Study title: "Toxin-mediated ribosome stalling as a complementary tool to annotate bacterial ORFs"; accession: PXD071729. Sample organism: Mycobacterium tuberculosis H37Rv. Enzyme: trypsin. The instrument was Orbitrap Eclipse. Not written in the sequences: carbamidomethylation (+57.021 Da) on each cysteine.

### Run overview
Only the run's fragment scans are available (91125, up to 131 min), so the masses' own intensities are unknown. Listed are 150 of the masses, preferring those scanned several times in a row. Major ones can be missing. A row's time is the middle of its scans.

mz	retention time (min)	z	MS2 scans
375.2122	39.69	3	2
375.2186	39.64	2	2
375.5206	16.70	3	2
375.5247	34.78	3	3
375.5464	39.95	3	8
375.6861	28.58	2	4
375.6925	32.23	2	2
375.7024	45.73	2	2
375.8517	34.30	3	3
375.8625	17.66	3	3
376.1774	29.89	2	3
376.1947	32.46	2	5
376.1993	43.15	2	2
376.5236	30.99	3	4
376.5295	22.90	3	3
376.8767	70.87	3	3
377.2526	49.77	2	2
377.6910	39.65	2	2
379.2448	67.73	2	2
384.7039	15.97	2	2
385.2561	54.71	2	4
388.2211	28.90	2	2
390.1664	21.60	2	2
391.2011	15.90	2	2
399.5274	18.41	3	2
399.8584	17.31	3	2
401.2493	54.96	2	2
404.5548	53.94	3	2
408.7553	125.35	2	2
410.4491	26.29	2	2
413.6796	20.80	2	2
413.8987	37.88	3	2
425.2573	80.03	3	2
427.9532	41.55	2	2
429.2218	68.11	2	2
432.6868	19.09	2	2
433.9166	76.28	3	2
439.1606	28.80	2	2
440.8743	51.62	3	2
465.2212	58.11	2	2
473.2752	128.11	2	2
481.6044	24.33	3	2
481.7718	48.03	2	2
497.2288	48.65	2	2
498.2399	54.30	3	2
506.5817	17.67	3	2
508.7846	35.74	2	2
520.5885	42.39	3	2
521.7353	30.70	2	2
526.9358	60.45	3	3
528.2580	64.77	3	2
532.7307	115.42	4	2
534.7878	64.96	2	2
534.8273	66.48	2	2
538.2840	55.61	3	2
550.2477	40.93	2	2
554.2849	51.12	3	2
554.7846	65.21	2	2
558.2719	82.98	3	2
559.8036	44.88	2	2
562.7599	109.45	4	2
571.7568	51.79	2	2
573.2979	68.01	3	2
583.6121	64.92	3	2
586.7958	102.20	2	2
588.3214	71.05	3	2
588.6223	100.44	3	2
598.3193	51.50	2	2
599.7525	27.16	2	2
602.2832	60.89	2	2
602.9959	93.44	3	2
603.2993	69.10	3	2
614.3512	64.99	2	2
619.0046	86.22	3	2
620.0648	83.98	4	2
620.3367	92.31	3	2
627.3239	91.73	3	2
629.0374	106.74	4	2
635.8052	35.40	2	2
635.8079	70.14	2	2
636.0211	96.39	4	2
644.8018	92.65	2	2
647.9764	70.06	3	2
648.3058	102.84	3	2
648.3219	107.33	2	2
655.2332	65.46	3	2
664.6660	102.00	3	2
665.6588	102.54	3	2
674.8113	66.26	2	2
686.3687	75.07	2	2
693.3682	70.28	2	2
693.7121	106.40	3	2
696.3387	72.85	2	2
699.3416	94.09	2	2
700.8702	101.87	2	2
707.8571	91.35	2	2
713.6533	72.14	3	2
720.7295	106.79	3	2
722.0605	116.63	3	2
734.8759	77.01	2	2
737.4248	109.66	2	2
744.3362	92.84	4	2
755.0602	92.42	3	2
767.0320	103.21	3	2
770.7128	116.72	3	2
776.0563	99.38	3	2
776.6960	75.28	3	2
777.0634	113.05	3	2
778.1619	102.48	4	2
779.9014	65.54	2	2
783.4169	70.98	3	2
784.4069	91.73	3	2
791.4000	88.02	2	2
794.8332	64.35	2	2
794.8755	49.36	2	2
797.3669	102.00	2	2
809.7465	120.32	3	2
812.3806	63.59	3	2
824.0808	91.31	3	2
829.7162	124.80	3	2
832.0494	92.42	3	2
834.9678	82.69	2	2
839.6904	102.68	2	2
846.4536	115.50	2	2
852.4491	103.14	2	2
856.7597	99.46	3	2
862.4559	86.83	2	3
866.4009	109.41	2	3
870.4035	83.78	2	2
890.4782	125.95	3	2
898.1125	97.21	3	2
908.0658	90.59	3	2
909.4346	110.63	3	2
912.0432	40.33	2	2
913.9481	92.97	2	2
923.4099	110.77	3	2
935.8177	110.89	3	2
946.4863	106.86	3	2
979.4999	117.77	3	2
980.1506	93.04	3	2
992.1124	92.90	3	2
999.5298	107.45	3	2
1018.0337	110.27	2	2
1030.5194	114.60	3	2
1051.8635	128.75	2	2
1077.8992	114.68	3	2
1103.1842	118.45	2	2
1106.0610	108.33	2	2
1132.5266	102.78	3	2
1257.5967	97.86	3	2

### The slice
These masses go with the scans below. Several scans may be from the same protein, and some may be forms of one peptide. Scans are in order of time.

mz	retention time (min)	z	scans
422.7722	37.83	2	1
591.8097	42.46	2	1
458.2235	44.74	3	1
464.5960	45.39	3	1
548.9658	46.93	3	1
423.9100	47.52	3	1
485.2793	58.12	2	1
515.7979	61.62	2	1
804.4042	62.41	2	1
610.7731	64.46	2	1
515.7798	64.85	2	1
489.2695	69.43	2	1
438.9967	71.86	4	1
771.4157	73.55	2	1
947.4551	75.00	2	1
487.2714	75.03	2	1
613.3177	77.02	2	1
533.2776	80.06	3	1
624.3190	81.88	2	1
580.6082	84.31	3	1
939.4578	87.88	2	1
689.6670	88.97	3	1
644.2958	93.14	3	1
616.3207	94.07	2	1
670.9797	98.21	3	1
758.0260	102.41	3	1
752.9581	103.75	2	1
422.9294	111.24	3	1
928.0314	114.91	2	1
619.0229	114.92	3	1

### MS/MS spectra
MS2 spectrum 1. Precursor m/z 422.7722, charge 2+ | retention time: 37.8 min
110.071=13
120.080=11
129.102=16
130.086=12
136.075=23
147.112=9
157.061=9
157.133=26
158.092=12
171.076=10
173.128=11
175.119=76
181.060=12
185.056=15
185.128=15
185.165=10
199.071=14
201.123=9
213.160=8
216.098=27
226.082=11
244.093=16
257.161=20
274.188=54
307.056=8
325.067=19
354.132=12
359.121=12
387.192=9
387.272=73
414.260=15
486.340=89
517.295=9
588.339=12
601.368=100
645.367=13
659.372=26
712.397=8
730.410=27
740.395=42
Match: RLLTVSR
Conf.: possible
Labelled peaks: {"y(1)-NH3": 158.092, "y(1)": 175.119, "precursor-NH3++": 414.260}
Apparently also in the isolation window: NEDVIVR/2 at m/z 422.73, with b(2) 244.093, y(2) 274.188, b(3) 359.121, y(3) 387.272, y(4) 486.340, y(5) 601.368, y(6) 730.410

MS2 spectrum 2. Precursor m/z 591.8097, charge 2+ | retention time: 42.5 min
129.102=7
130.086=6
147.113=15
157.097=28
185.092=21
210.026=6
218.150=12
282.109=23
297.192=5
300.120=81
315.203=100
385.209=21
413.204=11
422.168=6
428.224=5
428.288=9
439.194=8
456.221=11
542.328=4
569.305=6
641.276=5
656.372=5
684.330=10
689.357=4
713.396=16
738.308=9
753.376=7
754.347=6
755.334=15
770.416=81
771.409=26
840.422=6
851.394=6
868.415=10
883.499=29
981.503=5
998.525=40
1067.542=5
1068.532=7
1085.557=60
Match: no peptide assigned

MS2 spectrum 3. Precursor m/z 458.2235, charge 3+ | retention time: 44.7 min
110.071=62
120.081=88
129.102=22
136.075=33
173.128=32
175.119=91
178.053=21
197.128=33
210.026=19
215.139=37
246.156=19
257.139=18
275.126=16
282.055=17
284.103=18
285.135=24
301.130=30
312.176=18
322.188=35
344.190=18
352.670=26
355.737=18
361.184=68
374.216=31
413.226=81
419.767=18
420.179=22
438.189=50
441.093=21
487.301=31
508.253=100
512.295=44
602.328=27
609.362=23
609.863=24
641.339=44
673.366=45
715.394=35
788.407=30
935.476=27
Match: YHHFFEVTHR
Conf.: confident
Labelled peaks: {"immonium H": 110.071, "immonium F": 120.081, "immonium Y": 136.075, "y(1)": 175.119, "int HF-CO": 257.139, "int HH": 275.126, "int HF": 285.135, "b(2)": 301.130, "y(2)": 312.176, "y(3)": 413.226, "b(3)-H2O": 420.179, "b(3)": 438.189, "y(4)": 512.295, "y(5)": 641.339, "y(6)": 788.407, "y(7)": 935.476}
Apparently also in the isolation window: ELADIAQR/2 at m/z 458.25, with y(3) 374.216, y(4) 487.301, y(5) 602.328, y(6) 673.366

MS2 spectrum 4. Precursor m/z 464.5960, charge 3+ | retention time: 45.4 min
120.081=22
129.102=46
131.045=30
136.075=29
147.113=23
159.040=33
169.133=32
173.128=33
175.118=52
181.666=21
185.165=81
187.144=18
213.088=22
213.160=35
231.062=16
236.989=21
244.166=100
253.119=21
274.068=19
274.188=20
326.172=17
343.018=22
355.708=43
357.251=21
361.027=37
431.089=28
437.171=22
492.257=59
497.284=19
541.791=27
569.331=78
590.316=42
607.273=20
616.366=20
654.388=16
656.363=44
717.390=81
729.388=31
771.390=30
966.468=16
Match: VLPVTGDGRPPGAR
Conf.: probable
Labelled peaks: {"y(1)": 175.118, "a(2)": 185.165, "b(2)": 213.160, "y(7)++": 355.708, "y(10)++": 492.257, "y(5)": 497.284, "y(11)++": 541.791, "y(12)++": 590.316}

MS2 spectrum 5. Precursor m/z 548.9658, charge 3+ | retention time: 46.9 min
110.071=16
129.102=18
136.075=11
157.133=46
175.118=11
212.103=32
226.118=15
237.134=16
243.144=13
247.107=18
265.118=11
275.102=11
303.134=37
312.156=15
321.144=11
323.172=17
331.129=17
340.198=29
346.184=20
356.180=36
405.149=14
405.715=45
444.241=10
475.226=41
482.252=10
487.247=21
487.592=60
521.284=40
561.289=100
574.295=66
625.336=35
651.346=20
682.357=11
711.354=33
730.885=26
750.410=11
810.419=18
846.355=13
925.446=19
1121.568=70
Match: ALPNKPVDVHVEGNR
Conf.: confident
Labelled peaks: {"immonium H": 110.071, "a(2)": 157.133, "y(1)": 175.118, "int PN": 212.103, "int VH": 237.134, "int NK": 243.144, "int PVD": 312.156, "int PNK": 340.198, "y(3)": 346.184, "y(6)++": 356.180, "y(7)++": 405.715, "y(4)": 475.226, "y(13)+++": 487.592, "y(10)++": 561.289, "y(5)": 574.295, "y(11)++": 625.336, "int PNKPVD": 651.346, "y(12)++": 682.357, "y(6)": 711.354, "y(13)++": 730.885, "y(7)": 810.419, "y(8)": 925.446, "y(10)": 1121.568}

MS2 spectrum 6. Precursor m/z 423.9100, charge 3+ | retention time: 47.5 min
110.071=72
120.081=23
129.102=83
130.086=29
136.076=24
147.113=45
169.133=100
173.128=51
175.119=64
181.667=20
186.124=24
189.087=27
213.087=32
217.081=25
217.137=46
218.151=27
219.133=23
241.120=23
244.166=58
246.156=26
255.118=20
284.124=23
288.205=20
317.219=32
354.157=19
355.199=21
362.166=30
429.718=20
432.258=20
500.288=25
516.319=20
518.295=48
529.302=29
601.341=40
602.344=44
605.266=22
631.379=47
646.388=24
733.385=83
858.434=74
Match: LLGKPASIDEAR
Conf.: probable
Labelled peaks: {"y(1)": 175.119, "y(2)": 246.156, "y(8)++": 429.718, "y(8)": 858.434}

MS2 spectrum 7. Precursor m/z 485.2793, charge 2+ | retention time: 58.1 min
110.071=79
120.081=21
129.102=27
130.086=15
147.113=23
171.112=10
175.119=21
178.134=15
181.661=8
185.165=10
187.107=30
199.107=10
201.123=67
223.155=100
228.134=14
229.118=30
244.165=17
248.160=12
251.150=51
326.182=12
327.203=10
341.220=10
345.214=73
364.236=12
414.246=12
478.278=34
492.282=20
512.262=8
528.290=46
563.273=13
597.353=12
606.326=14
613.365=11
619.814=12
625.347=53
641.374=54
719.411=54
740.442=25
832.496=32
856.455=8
Match: HIINFPTK
Conf.: confident
Labelled peaks: {"immonium H": 110.071, "immonium F": 120.081, "y(1)-H2O": 129.102, "y(1)-NH3": 130.086, "y(1)": 147.113, "int PT-CO": 171.112, "int PT": 199.107, "a(2)": 223.155, "int IN": 228.134, "y(2)": 248.160, "b(2)": 251.150, "y(3)-H2O": 327.203, "int IIN": 341.220, "y(3)": 345.214, "b(3)": 364.236, "b(4)": 478.278, "y(4)": 492.282, "a(5)": 597.353, "y(5)": 606.326, "b(5)": 625.347, "y(6)": 719.411, "y(7)": 832.496}
Apparently also in the isolation window: DLVINAPAR/2 at m/z 484.78, with y(1) 175.119, b(2) 229.118, y(4) 414.246, y(5) 528.290, y(6) 641.374, y(7) 740.442

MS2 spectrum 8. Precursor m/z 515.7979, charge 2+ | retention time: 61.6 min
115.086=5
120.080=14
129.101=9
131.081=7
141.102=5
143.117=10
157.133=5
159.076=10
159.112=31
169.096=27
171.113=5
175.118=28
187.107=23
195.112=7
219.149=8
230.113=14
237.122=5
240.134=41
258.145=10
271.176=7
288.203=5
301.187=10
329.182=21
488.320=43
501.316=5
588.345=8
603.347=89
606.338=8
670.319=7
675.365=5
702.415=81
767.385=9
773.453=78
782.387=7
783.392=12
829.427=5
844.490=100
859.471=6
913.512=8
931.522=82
Match: VSAAVDTVLR
Conf.: confident
Labelled peaks: {"int SA-CO": 131.081, "int AV-CO": 143.117, "int SA": 159.076, "a(2)": 159.112, "b(2)-H2O": 169.096, "int AV": 171.113, "y(1)": 175.118, "b(2)": 187.107, "int SAA": 230.113, "b(3)-H2O": 240.134, "b(3)": 258.145, "y(2)-NH3": 271.176, "y(2)": 288.203, "a(4)": 301.187, "b(4)": 329.182, "y(4)": 488.320, "y(5)": 603.347, "y(6)": 702.415, "y(7)": 773.453, "y(8)": 844.490, "y(9)-H2O": 913.512, "y(9)": 931.522}

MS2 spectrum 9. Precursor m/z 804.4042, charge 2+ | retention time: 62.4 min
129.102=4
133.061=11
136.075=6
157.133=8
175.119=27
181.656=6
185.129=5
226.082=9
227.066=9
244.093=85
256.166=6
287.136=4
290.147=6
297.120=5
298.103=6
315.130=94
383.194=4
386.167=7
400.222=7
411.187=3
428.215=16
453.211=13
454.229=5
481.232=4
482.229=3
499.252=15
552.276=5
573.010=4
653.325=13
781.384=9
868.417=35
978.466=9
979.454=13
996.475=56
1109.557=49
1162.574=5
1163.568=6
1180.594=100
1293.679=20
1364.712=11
Match: DQAIAIQSQTVYDR
Conf.: confident
Labelled peaks: {"immonium Y": 136.075, "int AI-CO": 157.133, "y(1)": 175.119, "int AI": 185.129, "b(2)-H2O": 226.082, "b(2)-NH3": 227.066, "b(2)": 244.093, "int AIA": 256.166, "a(3)": 287.136, "y(2)": 290.147, "b(3)-H2O": 297.120, "b(3)-NH3": 298.103, "b(3)": 315.130, "a(4)": 400.222, "b(4)-NH3": 411.187, "b(4)": 428.215, "y(3)": 453.211, "b(5)-NH3": 482.229, "b(5)": 499.252, "y(4)": 552.276, "y(5)": 653.325, "y(6)": 781.384, "y(7)": 868.417, "y(8)-H2O": 978.466, "y(8)-NH3": 979.454, "y(8)": 996.475, "y(9)": 1109.557, "y(10)-H2O": 1162.574, "y(10)-NH3": 1163.568, "y(10)": 1180.594, "y(11)": 1293.679, "y(12)": 1364.712}

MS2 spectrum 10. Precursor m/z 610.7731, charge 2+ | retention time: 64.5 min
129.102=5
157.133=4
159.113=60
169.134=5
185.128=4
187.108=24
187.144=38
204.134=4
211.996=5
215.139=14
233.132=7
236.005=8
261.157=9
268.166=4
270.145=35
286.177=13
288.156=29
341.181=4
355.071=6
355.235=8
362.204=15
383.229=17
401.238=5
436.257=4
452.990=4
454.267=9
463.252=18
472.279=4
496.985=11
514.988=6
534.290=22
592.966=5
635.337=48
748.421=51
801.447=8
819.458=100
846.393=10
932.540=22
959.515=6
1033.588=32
Match: ASTDPLWDCR
Conf.: possible
Labelled peaks: {"y(6)": 846.393}
Apparently also in the isolation window: SVTIALTATTGGK/2 at m/z 610.35, with b(2) 187.108, y(2) 204.134, y(3) 261.157, b(3) 288.156, y(4) 362.204, b(4) 401.238, y(5) 463.252, b(5) 472.279, y(6) 534.290, y(7) 635.337, y(8) 748.421, y(9) 819.458, y(10) 932.540, y(11) 1033.588

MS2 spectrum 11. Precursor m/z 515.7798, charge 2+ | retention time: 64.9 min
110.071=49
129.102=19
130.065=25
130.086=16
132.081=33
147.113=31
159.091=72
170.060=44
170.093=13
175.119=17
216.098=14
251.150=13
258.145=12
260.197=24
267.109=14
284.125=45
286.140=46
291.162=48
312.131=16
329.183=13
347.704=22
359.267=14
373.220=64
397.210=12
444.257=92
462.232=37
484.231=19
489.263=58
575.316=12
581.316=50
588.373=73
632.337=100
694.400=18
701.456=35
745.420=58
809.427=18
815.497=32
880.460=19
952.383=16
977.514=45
Match: DGLLGISGNGK
Conf.: confident
Labelled peaks: {"y(1)-H2O": 129.102, "y(1)-NH3": 130.086, "y(1)": 147.113, "a(3)": 258.145, "b(3)": 286.140, "y(5)": 462.232, "y(6)": 575.316, "y(7)": 632.337, "y(8)": 745.420}
Apparently also in the isolation window: GGTNLTQVLK/2 at m/z 515.80, with b(3) 216.098, y(2) 260.197, y(3) 359.267, y(5) 588.373, y(6) 701.456, y(7) 815.497

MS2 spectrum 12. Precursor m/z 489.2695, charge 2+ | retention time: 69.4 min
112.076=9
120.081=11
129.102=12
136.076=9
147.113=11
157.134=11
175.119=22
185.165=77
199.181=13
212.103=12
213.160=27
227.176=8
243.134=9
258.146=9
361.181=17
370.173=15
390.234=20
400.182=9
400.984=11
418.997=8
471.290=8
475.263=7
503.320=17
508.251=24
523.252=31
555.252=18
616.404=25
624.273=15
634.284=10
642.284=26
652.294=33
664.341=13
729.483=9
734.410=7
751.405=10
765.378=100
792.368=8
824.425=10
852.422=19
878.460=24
Match: VLLEGW[+3.9949]EK
Conf.: probable
Labelled peaks: {"y(1)-H2O": 129.102, "y(1)": 147.113, "a(2)": 185.165, "int LL-CO": 199.181, "b(2)": 213.160, "int LL": 227.176, "int LE": 243.134, "y(2)-H2O": 258.146, "y(4)": 523.252, "y(5)-H2O": 634.284, "y(5)": 652.294, "y(6)": 765.378, "y(7)": 878.460}

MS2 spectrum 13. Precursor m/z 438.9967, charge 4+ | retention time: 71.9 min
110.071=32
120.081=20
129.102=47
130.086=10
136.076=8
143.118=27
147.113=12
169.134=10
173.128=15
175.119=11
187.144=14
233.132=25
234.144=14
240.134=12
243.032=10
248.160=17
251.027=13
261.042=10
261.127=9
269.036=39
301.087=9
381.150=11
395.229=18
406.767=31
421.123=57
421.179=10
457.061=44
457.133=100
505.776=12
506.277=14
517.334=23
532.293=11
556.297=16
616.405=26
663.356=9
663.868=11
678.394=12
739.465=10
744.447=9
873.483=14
Match: EKGLTLTHELVHFTK
Conf.: confident
Labelled peaks: {"immonium H": 110.071, "immonium F": 120.081, "y(1)-H2O": 129.102, "y(1)-NH3": 130.086, "y(1)": 147.113, "b(2)-H2O": 240.134, "y(2)": 248.160, "y(3)": 395.229, "y(8)++": 505.776, "y(8)++ M+1": 506.277, "y(4)": 532.293, "y(9)++": 556.297, "y(6)": 744.447, "y(7)": 873.483}

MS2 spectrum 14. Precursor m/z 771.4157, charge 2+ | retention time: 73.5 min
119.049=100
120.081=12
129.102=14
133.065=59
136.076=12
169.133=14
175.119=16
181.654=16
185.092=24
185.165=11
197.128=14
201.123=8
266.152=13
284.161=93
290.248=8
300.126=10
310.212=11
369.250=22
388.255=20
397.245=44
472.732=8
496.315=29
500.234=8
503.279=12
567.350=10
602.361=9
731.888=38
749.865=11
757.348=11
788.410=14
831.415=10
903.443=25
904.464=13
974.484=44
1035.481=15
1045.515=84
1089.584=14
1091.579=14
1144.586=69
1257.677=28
Match: unassigned

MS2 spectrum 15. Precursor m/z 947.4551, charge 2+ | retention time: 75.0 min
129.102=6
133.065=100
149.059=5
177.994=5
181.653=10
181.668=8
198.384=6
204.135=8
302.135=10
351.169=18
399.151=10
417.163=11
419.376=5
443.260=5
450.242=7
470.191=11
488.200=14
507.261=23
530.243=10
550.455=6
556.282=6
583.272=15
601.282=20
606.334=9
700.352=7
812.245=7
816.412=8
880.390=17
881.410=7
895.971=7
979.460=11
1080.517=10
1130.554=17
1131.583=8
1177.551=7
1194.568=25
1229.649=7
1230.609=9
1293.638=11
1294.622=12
Match: ADTEALVNTVNCVGVM[+15.9949]GK
Conf.: confident
Labelled peaks: {"y(1)-H2O": 129.102, "y(2)": 204.135, "int TEA": 302.135, "y(3)": 351.169, "b(4)-H2O": 399.151, "b(4)": 417.163, "y(5)-CH4SO": 443.260, "y(4)": 450.242, "b(5)-H2O": 470.191, "b(5)": 488.200, "y(5)": 507.261, "b(6)-H2O": 583.272, "b(6)": 601.282, "y(6)": 606.334, "b(7)": 700.352, "y(8)": 880.390, "y(9)": 979.460, "y(10)": 1080.517, "y(11)-NH3": 1177.551, "y(11)": 1194.568, "y(12)": 1293.638}

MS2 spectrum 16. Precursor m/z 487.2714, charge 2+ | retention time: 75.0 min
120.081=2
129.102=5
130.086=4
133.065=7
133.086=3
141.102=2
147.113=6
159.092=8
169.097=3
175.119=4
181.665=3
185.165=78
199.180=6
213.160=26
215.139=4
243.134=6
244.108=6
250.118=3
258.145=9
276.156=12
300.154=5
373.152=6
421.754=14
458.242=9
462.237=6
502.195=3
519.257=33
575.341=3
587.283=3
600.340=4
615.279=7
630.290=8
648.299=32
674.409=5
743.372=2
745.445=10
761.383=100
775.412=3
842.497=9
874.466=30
Compared with scan 12, the neutral mass is about 4.00 Da lighter. The peaks in common include scan 12's b(2) and y(1). Shifted by that mass: that scan's y(4) to 519.257, y(5) to 648.299, y(6) to 761.383, y(7) to 874.466.
Match: VLLEGWEK
Conf.: confident
Labelled peaks: {"y(1)-H2O": 129.102, "y(1)-NH3": 130.086, "y(1)": 147.113, "immonium W": 159.092, "a(2)": 185.165, "b(2)": 213.160, "int LE-CO": 215.139, "int LE": 243.134, "int GW": 244.108, "y(2)-H2O": 258.145, "y(2)": 276.156, "int LEG": 300.154, "int EGW": 373.152, "y(3)": 462.237, "int EGWE": 502.195, "y(4)": 519.257, "y(5)-H2O": 630.290, "y(5)": 648.299, "y(6)-H2O": 743.372, "y(6)": 761.383, "y(7)": 874.466}

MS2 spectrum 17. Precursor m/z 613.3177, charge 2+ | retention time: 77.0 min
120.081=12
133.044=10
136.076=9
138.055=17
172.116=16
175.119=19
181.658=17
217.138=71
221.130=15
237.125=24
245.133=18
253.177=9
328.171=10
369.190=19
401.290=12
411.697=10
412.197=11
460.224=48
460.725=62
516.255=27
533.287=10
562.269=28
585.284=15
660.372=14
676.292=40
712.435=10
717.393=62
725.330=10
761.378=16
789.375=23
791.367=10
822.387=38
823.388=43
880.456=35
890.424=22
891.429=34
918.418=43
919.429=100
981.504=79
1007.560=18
Match: MITYGSGDLLR
Conf.: confident
Labelled peaks: {"immonium Y": 136.076, "y(1)": 175.119, "a(2)": 217.138, "b(2)": 245.133, "b(3)-H2O": 328.171, "y(3)": 401.290, "y(6)": 660.372, "y(7)": 717.393, "y(8)": 880.456, "y(9)": 981.504}

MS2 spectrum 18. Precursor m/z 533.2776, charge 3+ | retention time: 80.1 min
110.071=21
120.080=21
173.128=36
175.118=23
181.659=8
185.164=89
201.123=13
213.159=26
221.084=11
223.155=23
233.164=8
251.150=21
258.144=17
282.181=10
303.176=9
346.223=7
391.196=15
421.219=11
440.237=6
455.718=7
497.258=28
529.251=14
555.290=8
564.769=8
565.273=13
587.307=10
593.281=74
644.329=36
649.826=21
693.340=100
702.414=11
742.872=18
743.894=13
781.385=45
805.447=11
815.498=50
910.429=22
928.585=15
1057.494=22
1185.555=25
Match: IVSIGAFEHFGHQR
Conf.: confident
Labelled peaks: {"immonium H": 110.071, "immonium F": 120.080, "int SI-CO": 173.128, "y(1)": 175.118, "a(2)": 185.164, "int SI": 201.123, "b(2)": 213.159, "int SIG": 258.144, "b(3)-H2O": 282.181, "y(2)": 303.176, "y(6)++": 391.196, "y(3)": 440.237, "y(7)++": 455.718, "y(4)": 497.258, "y(8)++": 529.251, "y(9)++": 564.769, "y(10)++": 593.281, "y(5)": 644.329, "y(11)++": 649.826, "y(12)++": 693.340, "y(13)++": 742.872, "y(6)": 781.385, "y(7)": 910.429, "y(8)": 1057.494, "y(10)": 1185.555}

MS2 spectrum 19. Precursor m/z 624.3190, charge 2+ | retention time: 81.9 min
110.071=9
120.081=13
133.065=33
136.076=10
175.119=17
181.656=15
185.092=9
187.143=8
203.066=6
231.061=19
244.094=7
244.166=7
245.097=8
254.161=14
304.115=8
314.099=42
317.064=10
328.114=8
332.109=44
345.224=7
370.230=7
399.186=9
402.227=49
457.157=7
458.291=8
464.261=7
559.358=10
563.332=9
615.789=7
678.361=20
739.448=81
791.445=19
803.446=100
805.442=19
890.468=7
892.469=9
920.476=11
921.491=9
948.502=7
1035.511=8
Match: DDTLPM[+15.9949]LTGIR
Conf.: confident
Labelled peaks: {"y(1)": 175.119, "a(2)": 203.066, "b(2)": 231.061, "int PM[+15.9949]": 245.097, "a(3)": 304.115, "b(3)-H2O": 314.099, "b(3)": 332.109, "y(3)": 345.224, "y(7)-CH4SO++": 370.230, "y(7)++": 402.227, "y(5)": 559.358, "y(7)-CH4SO": 739.448, "y(7)": 803.446}

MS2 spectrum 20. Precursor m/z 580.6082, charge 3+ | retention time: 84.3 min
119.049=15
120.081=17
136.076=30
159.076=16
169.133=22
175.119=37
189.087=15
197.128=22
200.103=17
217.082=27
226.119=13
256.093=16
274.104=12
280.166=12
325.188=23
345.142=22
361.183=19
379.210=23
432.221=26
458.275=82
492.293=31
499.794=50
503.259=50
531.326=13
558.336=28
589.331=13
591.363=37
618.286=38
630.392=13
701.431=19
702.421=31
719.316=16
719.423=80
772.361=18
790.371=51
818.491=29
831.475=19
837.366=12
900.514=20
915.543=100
Match: GTDAITDYLATDAAADR
Conf.: confident
Labelled peaks: {"immonium Y": 136.076, "b(2)": 159.076, "y(1)": 175.119, "b(3)-H2O": 256.093, "b(3)": 274.104, "b(4)": 345.142, "y(3)": 361.183, "y(4)": 432.221, "y(5)": 503.259, "y(6)": 618.286, "y(8)-H2O": 772.361, "y(8)": 790.371, "b(8)": 837.366}
Apparently also in the isolation window: SGTPVQVLGFR/2 at m/z 580.82, with y(3) 379.210, y(4) 492.293, y(5) 591.363, y(6) 719.423, y(7) 818.491, y(8) 915.543

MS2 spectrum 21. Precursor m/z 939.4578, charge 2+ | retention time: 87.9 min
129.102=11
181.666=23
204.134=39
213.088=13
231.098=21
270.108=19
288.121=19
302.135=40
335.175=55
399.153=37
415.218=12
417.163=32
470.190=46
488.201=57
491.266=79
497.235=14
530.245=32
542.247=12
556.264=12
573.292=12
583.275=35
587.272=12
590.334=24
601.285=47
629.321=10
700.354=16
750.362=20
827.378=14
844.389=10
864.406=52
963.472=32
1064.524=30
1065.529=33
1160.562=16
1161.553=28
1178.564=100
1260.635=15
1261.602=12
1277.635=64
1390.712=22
Relative to scan 15, this peptide measures about 15.99 Da lighter. Shared peaks include that scan's b(4), b(5), b(6), b(7) and y(2). Moved by the same mass: that scan's y(3) to 335.175, y(5) to 491.266, y(6) to 590.334, y(8) to 864.406, y(9) to 963.472.
Match: ADTEALVNTVNCVGVMGK
Conf.: confident
Labelled peaks: {"y(1)-H2O": 129.102, "y(2)": 204.134, "int TE-H2O": 213.088, "int TE": 231.098, "b(3)-H2O": 270.108, "b(3)": 288.121, "int TEA": 302.135, "y(3)": 335.175, "b(4)-H2O": 399.153, "int TEAL": 415.218, "b(4)": 417.163, "b(5)-H2O": 470.190, "b(5)": 488.201, "y(5)": 491.266, "a(6)": 573.292, "b(6)-H2O": 583.275, "y(6)": 590.334, "b(6)": 601.285, "b(7)": 700.354, "y(7)": 750.362, "y(8)": 864.406, "y(9)": 963.472, "y(10)": 1064.524, "y(10) M+1": 1065.529, "y(11)-H2O": 1160.562, "y(11)-NH3": 1161.553, "y(11)": 1178.564, "y(12)": 1277.635, "y(13)": 1390.712}

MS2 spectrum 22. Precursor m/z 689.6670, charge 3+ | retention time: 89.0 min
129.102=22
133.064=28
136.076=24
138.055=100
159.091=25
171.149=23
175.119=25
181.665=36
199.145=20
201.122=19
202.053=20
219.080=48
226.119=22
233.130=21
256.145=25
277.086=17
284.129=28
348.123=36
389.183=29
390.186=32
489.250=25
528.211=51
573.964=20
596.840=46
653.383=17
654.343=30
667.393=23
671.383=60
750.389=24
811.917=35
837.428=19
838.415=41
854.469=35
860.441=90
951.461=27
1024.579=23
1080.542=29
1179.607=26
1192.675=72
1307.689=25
Match: AM[+15.9949]EPWEDPAGISHLEIQK
Conf.: probable
Labelled peaks: {"y(1)-H2O": 129.102, "immonium W": 159.091, "b(2)": 219.080, "int PAG": 226.119, "b(3)": 348.123, "int PWED": 528.211, "y(15)+++": 573.964, "y(11)++": 596.840, "y(12)++": 654.343, "y(14)++": 811.917, "y(7)": 854.469, "y(15)++": 860.441, "y(9)": 1024.579, "y(11)": 1192.675, "y(12)": 1307.689}

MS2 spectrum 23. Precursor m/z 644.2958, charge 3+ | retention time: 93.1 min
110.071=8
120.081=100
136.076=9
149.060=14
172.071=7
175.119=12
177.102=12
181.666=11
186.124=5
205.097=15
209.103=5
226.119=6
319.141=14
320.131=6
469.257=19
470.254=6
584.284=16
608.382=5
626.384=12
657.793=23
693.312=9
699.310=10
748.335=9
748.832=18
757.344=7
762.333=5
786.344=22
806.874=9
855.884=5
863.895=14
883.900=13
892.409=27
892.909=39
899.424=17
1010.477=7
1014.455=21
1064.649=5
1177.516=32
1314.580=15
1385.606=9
Match: FGNVQAHYDLSDDFFR
Conf.: confident
Labelled peaks: {"immonium H": 110.071, "immonium F": 120.081, "immonium Y": 136.076, "int GN": 172.071, "y(1)": 175.119, "a(2)": 177.102, "b(2)": 205.097, "int AH": 209.103, "b(3)": 319.141, "y(3)": 469.257, "y(4)": 584.284, "y(10)++": 657.793, "y(11)++": 693.312, "y(5)": 699.310, "y(12)-H2O++": 748.335, "y(12)-NH3++": 748.832, "y(12)++": 757.344, "y(6)": 786.344, "y(13)++": 806.874, "y(14)++": 863.895, "y(15)-NH3++": 883.900, "y(15)++": 892.409, "y(15)++ M+1": 892.909, "y(7)": 899.424, "y(8)": 1014.455, "y(9)": 1177.516, "y(10)": 1314.580, "y(11)": 1385.606}

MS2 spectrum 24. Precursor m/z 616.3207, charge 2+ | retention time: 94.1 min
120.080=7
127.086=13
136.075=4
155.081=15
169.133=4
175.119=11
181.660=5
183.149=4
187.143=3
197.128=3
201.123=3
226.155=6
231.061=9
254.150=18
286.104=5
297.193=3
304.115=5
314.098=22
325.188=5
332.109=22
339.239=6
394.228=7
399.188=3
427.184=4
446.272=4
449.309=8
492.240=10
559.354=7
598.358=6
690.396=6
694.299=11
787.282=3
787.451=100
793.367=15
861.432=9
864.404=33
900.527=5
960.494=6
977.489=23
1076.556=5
Compared with scan 19, the neutral mass is about 16.00 Da lighter. Shared peaks include scan 19's b(2), b(3), y(1) and y(5). Shifted by that mass, divided by the ion's charge: that scan's y(7) to 787.451, y(7)++ to 394.228.
Match: DDTLPMLTGIR
Conf.: confident
Labelled peaks: {"y(1)": 175.119, "b(2)": 231.061, "a(3)": 304.115, "b(3)-H2O": 314.098, "b(3)": 332.109, "y(7)++": 394.228, "b(4)-H2O": 427.184, "y(4)": 446.272, "y(5)": 559.354, "y(6)": 690.396, "y(7)": 787.451, "y(8)": 900.527}
Apparently also in the isolation window: GPVIAVSDWMR/2 at m/z 615.82, with b(2) 155.081, b(3) 254.150, y(3) 492.240, y(5) 694.299, y(6) 793.367, y(7) 864.404, y(8) 977.489, y(9) 1076.556

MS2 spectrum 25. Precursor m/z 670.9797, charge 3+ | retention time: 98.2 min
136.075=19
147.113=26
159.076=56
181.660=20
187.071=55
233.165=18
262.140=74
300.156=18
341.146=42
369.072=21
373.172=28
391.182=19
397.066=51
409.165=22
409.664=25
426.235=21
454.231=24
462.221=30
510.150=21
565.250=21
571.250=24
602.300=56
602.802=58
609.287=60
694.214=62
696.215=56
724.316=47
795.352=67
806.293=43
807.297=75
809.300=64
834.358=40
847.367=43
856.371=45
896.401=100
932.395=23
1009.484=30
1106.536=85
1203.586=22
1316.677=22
Match: LFLDPTQTYSCAYFER
Conf.: possible
Labelled peaks: {"immonium Y": 136.075, "a(2)": 233.165, "y(7)": 932.395}

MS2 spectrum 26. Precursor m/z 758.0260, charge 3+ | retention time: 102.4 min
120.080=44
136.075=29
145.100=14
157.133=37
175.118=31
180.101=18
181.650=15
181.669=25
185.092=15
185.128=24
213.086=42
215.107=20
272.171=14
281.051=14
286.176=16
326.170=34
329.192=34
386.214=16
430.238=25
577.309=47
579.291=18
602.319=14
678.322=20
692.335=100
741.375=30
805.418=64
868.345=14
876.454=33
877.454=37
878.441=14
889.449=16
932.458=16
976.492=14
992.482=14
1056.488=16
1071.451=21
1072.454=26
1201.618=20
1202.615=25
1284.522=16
Match: LM[+15.9949]YFANEADPDLALDFTPGR
Conf.: probable
Labelled peaks: {"immonium F": 120.080, "immonium Y": 136.075, "int LA-CO": 157.133, "y(1)": 175.118, "int DP-CO": 185.092, "int LA": 185.128, "int DP": 213.086, "int PDL": 326.170, "y(3)": 329.192, "y(4)": 430.238, "y(5)": 577.309, "y(6)": 692.335, "y(7)": 805.418, "b(7)-NH3": 868.345, "y(8)": 876.454, "b(9)": 1071.451, "b(9) M+1": 1072.454, "y(11)": 1201.618, "y(11) M+1": 1202.615}

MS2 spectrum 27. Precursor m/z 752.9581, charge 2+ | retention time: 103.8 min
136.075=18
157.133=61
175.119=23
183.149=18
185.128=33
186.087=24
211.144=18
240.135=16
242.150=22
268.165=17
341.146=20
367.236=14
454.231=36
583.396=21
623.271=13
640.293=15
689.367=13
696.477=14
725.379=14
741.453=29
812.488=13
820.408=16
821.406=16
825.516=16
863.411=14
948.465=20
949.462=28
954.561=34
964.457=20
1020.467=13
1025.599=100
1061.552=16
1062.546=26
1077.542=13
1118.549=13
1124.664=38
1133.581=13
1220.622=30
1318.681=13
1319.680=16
Match: IGPLVAEELPVVIR
Conf.: confident
Labelled peaks: {"y(1)": 175.119, "b(3)": 268.165, "int GPLV": 367.236, "y(5)": 583.396, "y(6)": 696.477, "y(7)": 825.516, "y(8)": 954.561, "y(9)": 1025.599, "y(10)": 1124.664}
Apparently also in the isolation window: ANYPAEYMAGLLTSVGDDKDK/3 at m/z 753.36, with b(2) 186.087, y(8) 863.411, y(9) 964.457, y(10) 1077.542, y(13) 1318.681

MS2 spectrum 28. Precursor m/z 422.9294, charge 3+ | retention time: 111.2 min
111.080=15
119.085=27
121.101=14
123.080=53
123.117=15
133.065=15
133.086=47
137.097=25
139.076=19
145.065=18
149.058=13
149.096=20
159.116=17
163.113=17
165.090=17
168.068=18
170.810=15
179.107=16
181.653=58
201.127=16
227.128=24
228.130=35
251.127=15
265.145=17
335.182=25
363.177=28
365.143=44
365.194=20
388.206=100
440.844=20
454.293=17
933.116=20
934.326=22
Match: unknown

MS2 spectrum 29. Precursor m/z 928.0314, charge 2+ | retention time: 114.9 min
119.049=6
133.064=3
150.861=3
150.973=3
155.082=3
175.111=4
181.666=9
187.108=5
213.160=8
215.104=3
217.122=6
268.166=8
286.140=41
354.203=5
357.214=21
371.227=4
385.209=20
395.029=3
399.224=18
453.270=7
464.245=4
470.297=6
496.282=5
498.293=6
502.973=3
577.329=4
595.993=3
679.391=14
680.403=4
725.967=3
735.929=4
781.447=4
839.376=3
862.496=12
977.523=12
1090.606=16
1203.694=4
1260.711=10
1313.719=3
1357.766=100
Match: VADVLPGLIDTAILTSTR
Conf.: confident
Labelled peaks: {"int PG": 155.082, "int DV-CO": 187.108, "int VL": 213.160, "int DV": 215.104, "int LPG": 268.166, "b(3)": 286.140, "a(4)": 357.214, "b(4)": 385.209, "int ADVL": 399.224, "y(4)": 464.245, "a(5)": 470.297, "b(5)": 498.293, "y(5)": 577.329, "y(13)++": 679.391, "y(14)++": 735.929, "y(8)": 862.496, "y(9)": 977.523, "y(10)": 1090.606, "y(11)": 1203.694, "y(12)": 1260.711, "y(13)": 1357.766}

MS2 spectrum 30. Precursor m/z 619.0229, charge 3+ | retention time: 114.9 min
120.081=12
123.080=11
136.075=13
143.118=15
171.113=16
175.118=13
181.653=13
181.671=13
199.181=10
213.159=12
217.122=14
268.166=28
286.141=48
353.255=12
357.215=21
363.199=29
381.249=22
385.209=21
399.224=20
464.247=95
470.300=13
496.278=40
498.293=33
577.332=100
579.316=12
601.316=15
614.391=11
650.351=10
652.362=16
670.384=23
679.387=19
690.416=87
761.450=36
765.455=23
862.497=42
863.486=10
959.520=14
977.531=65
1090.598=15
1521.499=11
The same neutral mass as scan 29, at another charge and at about the same time. Recurring here: that scan's b(4), b(5), y(4), y(5), y(8), y(9), y(10) and y(13)++.
Match: VADVLPGLIDTAILTSTR
Conf.: confident
Labelled peaks: {"a(2)": 143.118, "b(2)": 171.113, "y(1)": 175.118, "int VL": 213.159, "int LPG": 268.166, "b(3)": 286.141, "a(4)": 357.215, "y(3)": 363.199, "int LPGL": 381.249, "b(4)": 385.209, "int ADVL": 399.224, "y(4)": 464.247, "a(5)": 470.300, "int PGLID": 496.278, "b(5)": 498.293, "y(5)": 577.332, "b(7)": 652.362, "y(13)-H2O++": 670.384, "y(13)++": 679.387, "y(6)": 690.416, "y(7)": 761.450, "b(8)": 765.455, "y(8)": 862.497, "y(9)-H2O": 959.520, "y(9)": 977.531, "y(10)": 1090.598}

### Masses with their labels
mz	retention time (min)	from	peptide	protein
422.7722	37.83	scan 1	RLLTVSR (uncertain)	Conserved protein (P96227), if the peptide is right
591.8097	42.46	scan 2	unknown	-
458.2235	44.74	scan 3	YHHFFEVTHR	pcaA
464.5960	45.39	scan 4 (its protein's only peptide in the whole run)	VLPVTGDGRPPGAR	Rv0102 (rests on one peptide)
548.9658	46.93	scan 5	ALPNKPVDVHVEGNR	dnaN
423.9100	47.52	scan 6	LLGKPASIDEAR	Rv3282
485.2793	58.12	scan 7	HIINFPTK	darG
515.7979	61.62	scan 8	VSAAVDTVLR	darG
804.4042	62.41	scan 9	DQAIAIQSQTVYDR	pcaA
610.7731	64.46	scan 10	ASTDPLWDCR (uncertain)	Conserved protein (I6Y242), if the peptide is right
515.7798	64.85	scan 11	DGLLGISGNGK	dnaN
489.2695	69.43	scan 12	VLLEGW[+3.9949]EK	pcaA
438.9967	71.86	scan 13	EKGLTLTHELVHFTK	pcaA
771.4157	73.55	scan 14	unknown	-
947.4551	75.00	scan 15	ADTEALVNTVNCVGVM[+15.9949]GK	darG
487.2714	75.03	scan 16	VLLEGWEK	pcaA
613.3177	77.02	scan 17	MITYGSGDLLR	darG
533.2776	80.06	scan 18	IVSIGAFEHFGHQR	pcaA
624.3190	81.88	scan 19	DDTLPM[+15.9949]LTGIR	dnaN
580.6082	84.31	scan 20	GTDAITDYLATDAAADR	darG
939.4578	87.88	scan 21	ADTEALVNTVNCVGVMGK	darG
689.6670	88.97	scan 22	AM[+15.9949]EPWEDPAGISHLEIQK	darG
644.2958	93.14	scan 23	FGNVQAHYDLSDDFFR	pcaA
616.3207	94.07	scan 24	DDTLPMLTGIR	dnaN
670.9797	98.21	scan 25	LFLDPTQTYSCAYFER (uncertain)	pcaA (or a close relative), if the peptide is right
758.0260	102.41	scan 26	LM[+15.9949]YFANEADPDLALDFTPGR	darG
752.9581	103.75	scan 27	IGPLVAEELPVVIR	Rv3691
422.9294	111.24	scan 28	unknown	-
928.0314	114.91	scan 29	VADVLPGLIDTAILTSTR	Probable short-chain type dehydrogenase/reductase (O07749)
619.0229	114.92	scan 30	VADVLPGLIDTAILTSTR	Probable short-chain type dehydrogenase/reductase (O07749)

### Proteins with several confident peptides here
- Scans 3, 9, 12, 13, 16, 18 and 23: 6 peptides of Cyclopropane mycolic acid synthase 3 (pcaA, P9WPB3). These scans cover residues 9-24, 118-125, 133-156, 179-193 and 248-261 of its 287 residues. Scan 25 may belong here too.
- Scans 5, 11, 19 and 24: 3 peptides of Beta sliding clamp (dnaN, P9WNU1). These scans cover residues 92-106, 158-168 and 237-247 of its 402 residues.
- Scans 7, 8, 15, 17, 20, 21, 22 and 26: 7 peptides of DNA ADP-ribosyl glycohydrolase (darG, O53605). These scans cover residues 1-29, 73-80, 184-221 and 263-289 of its 352 residues.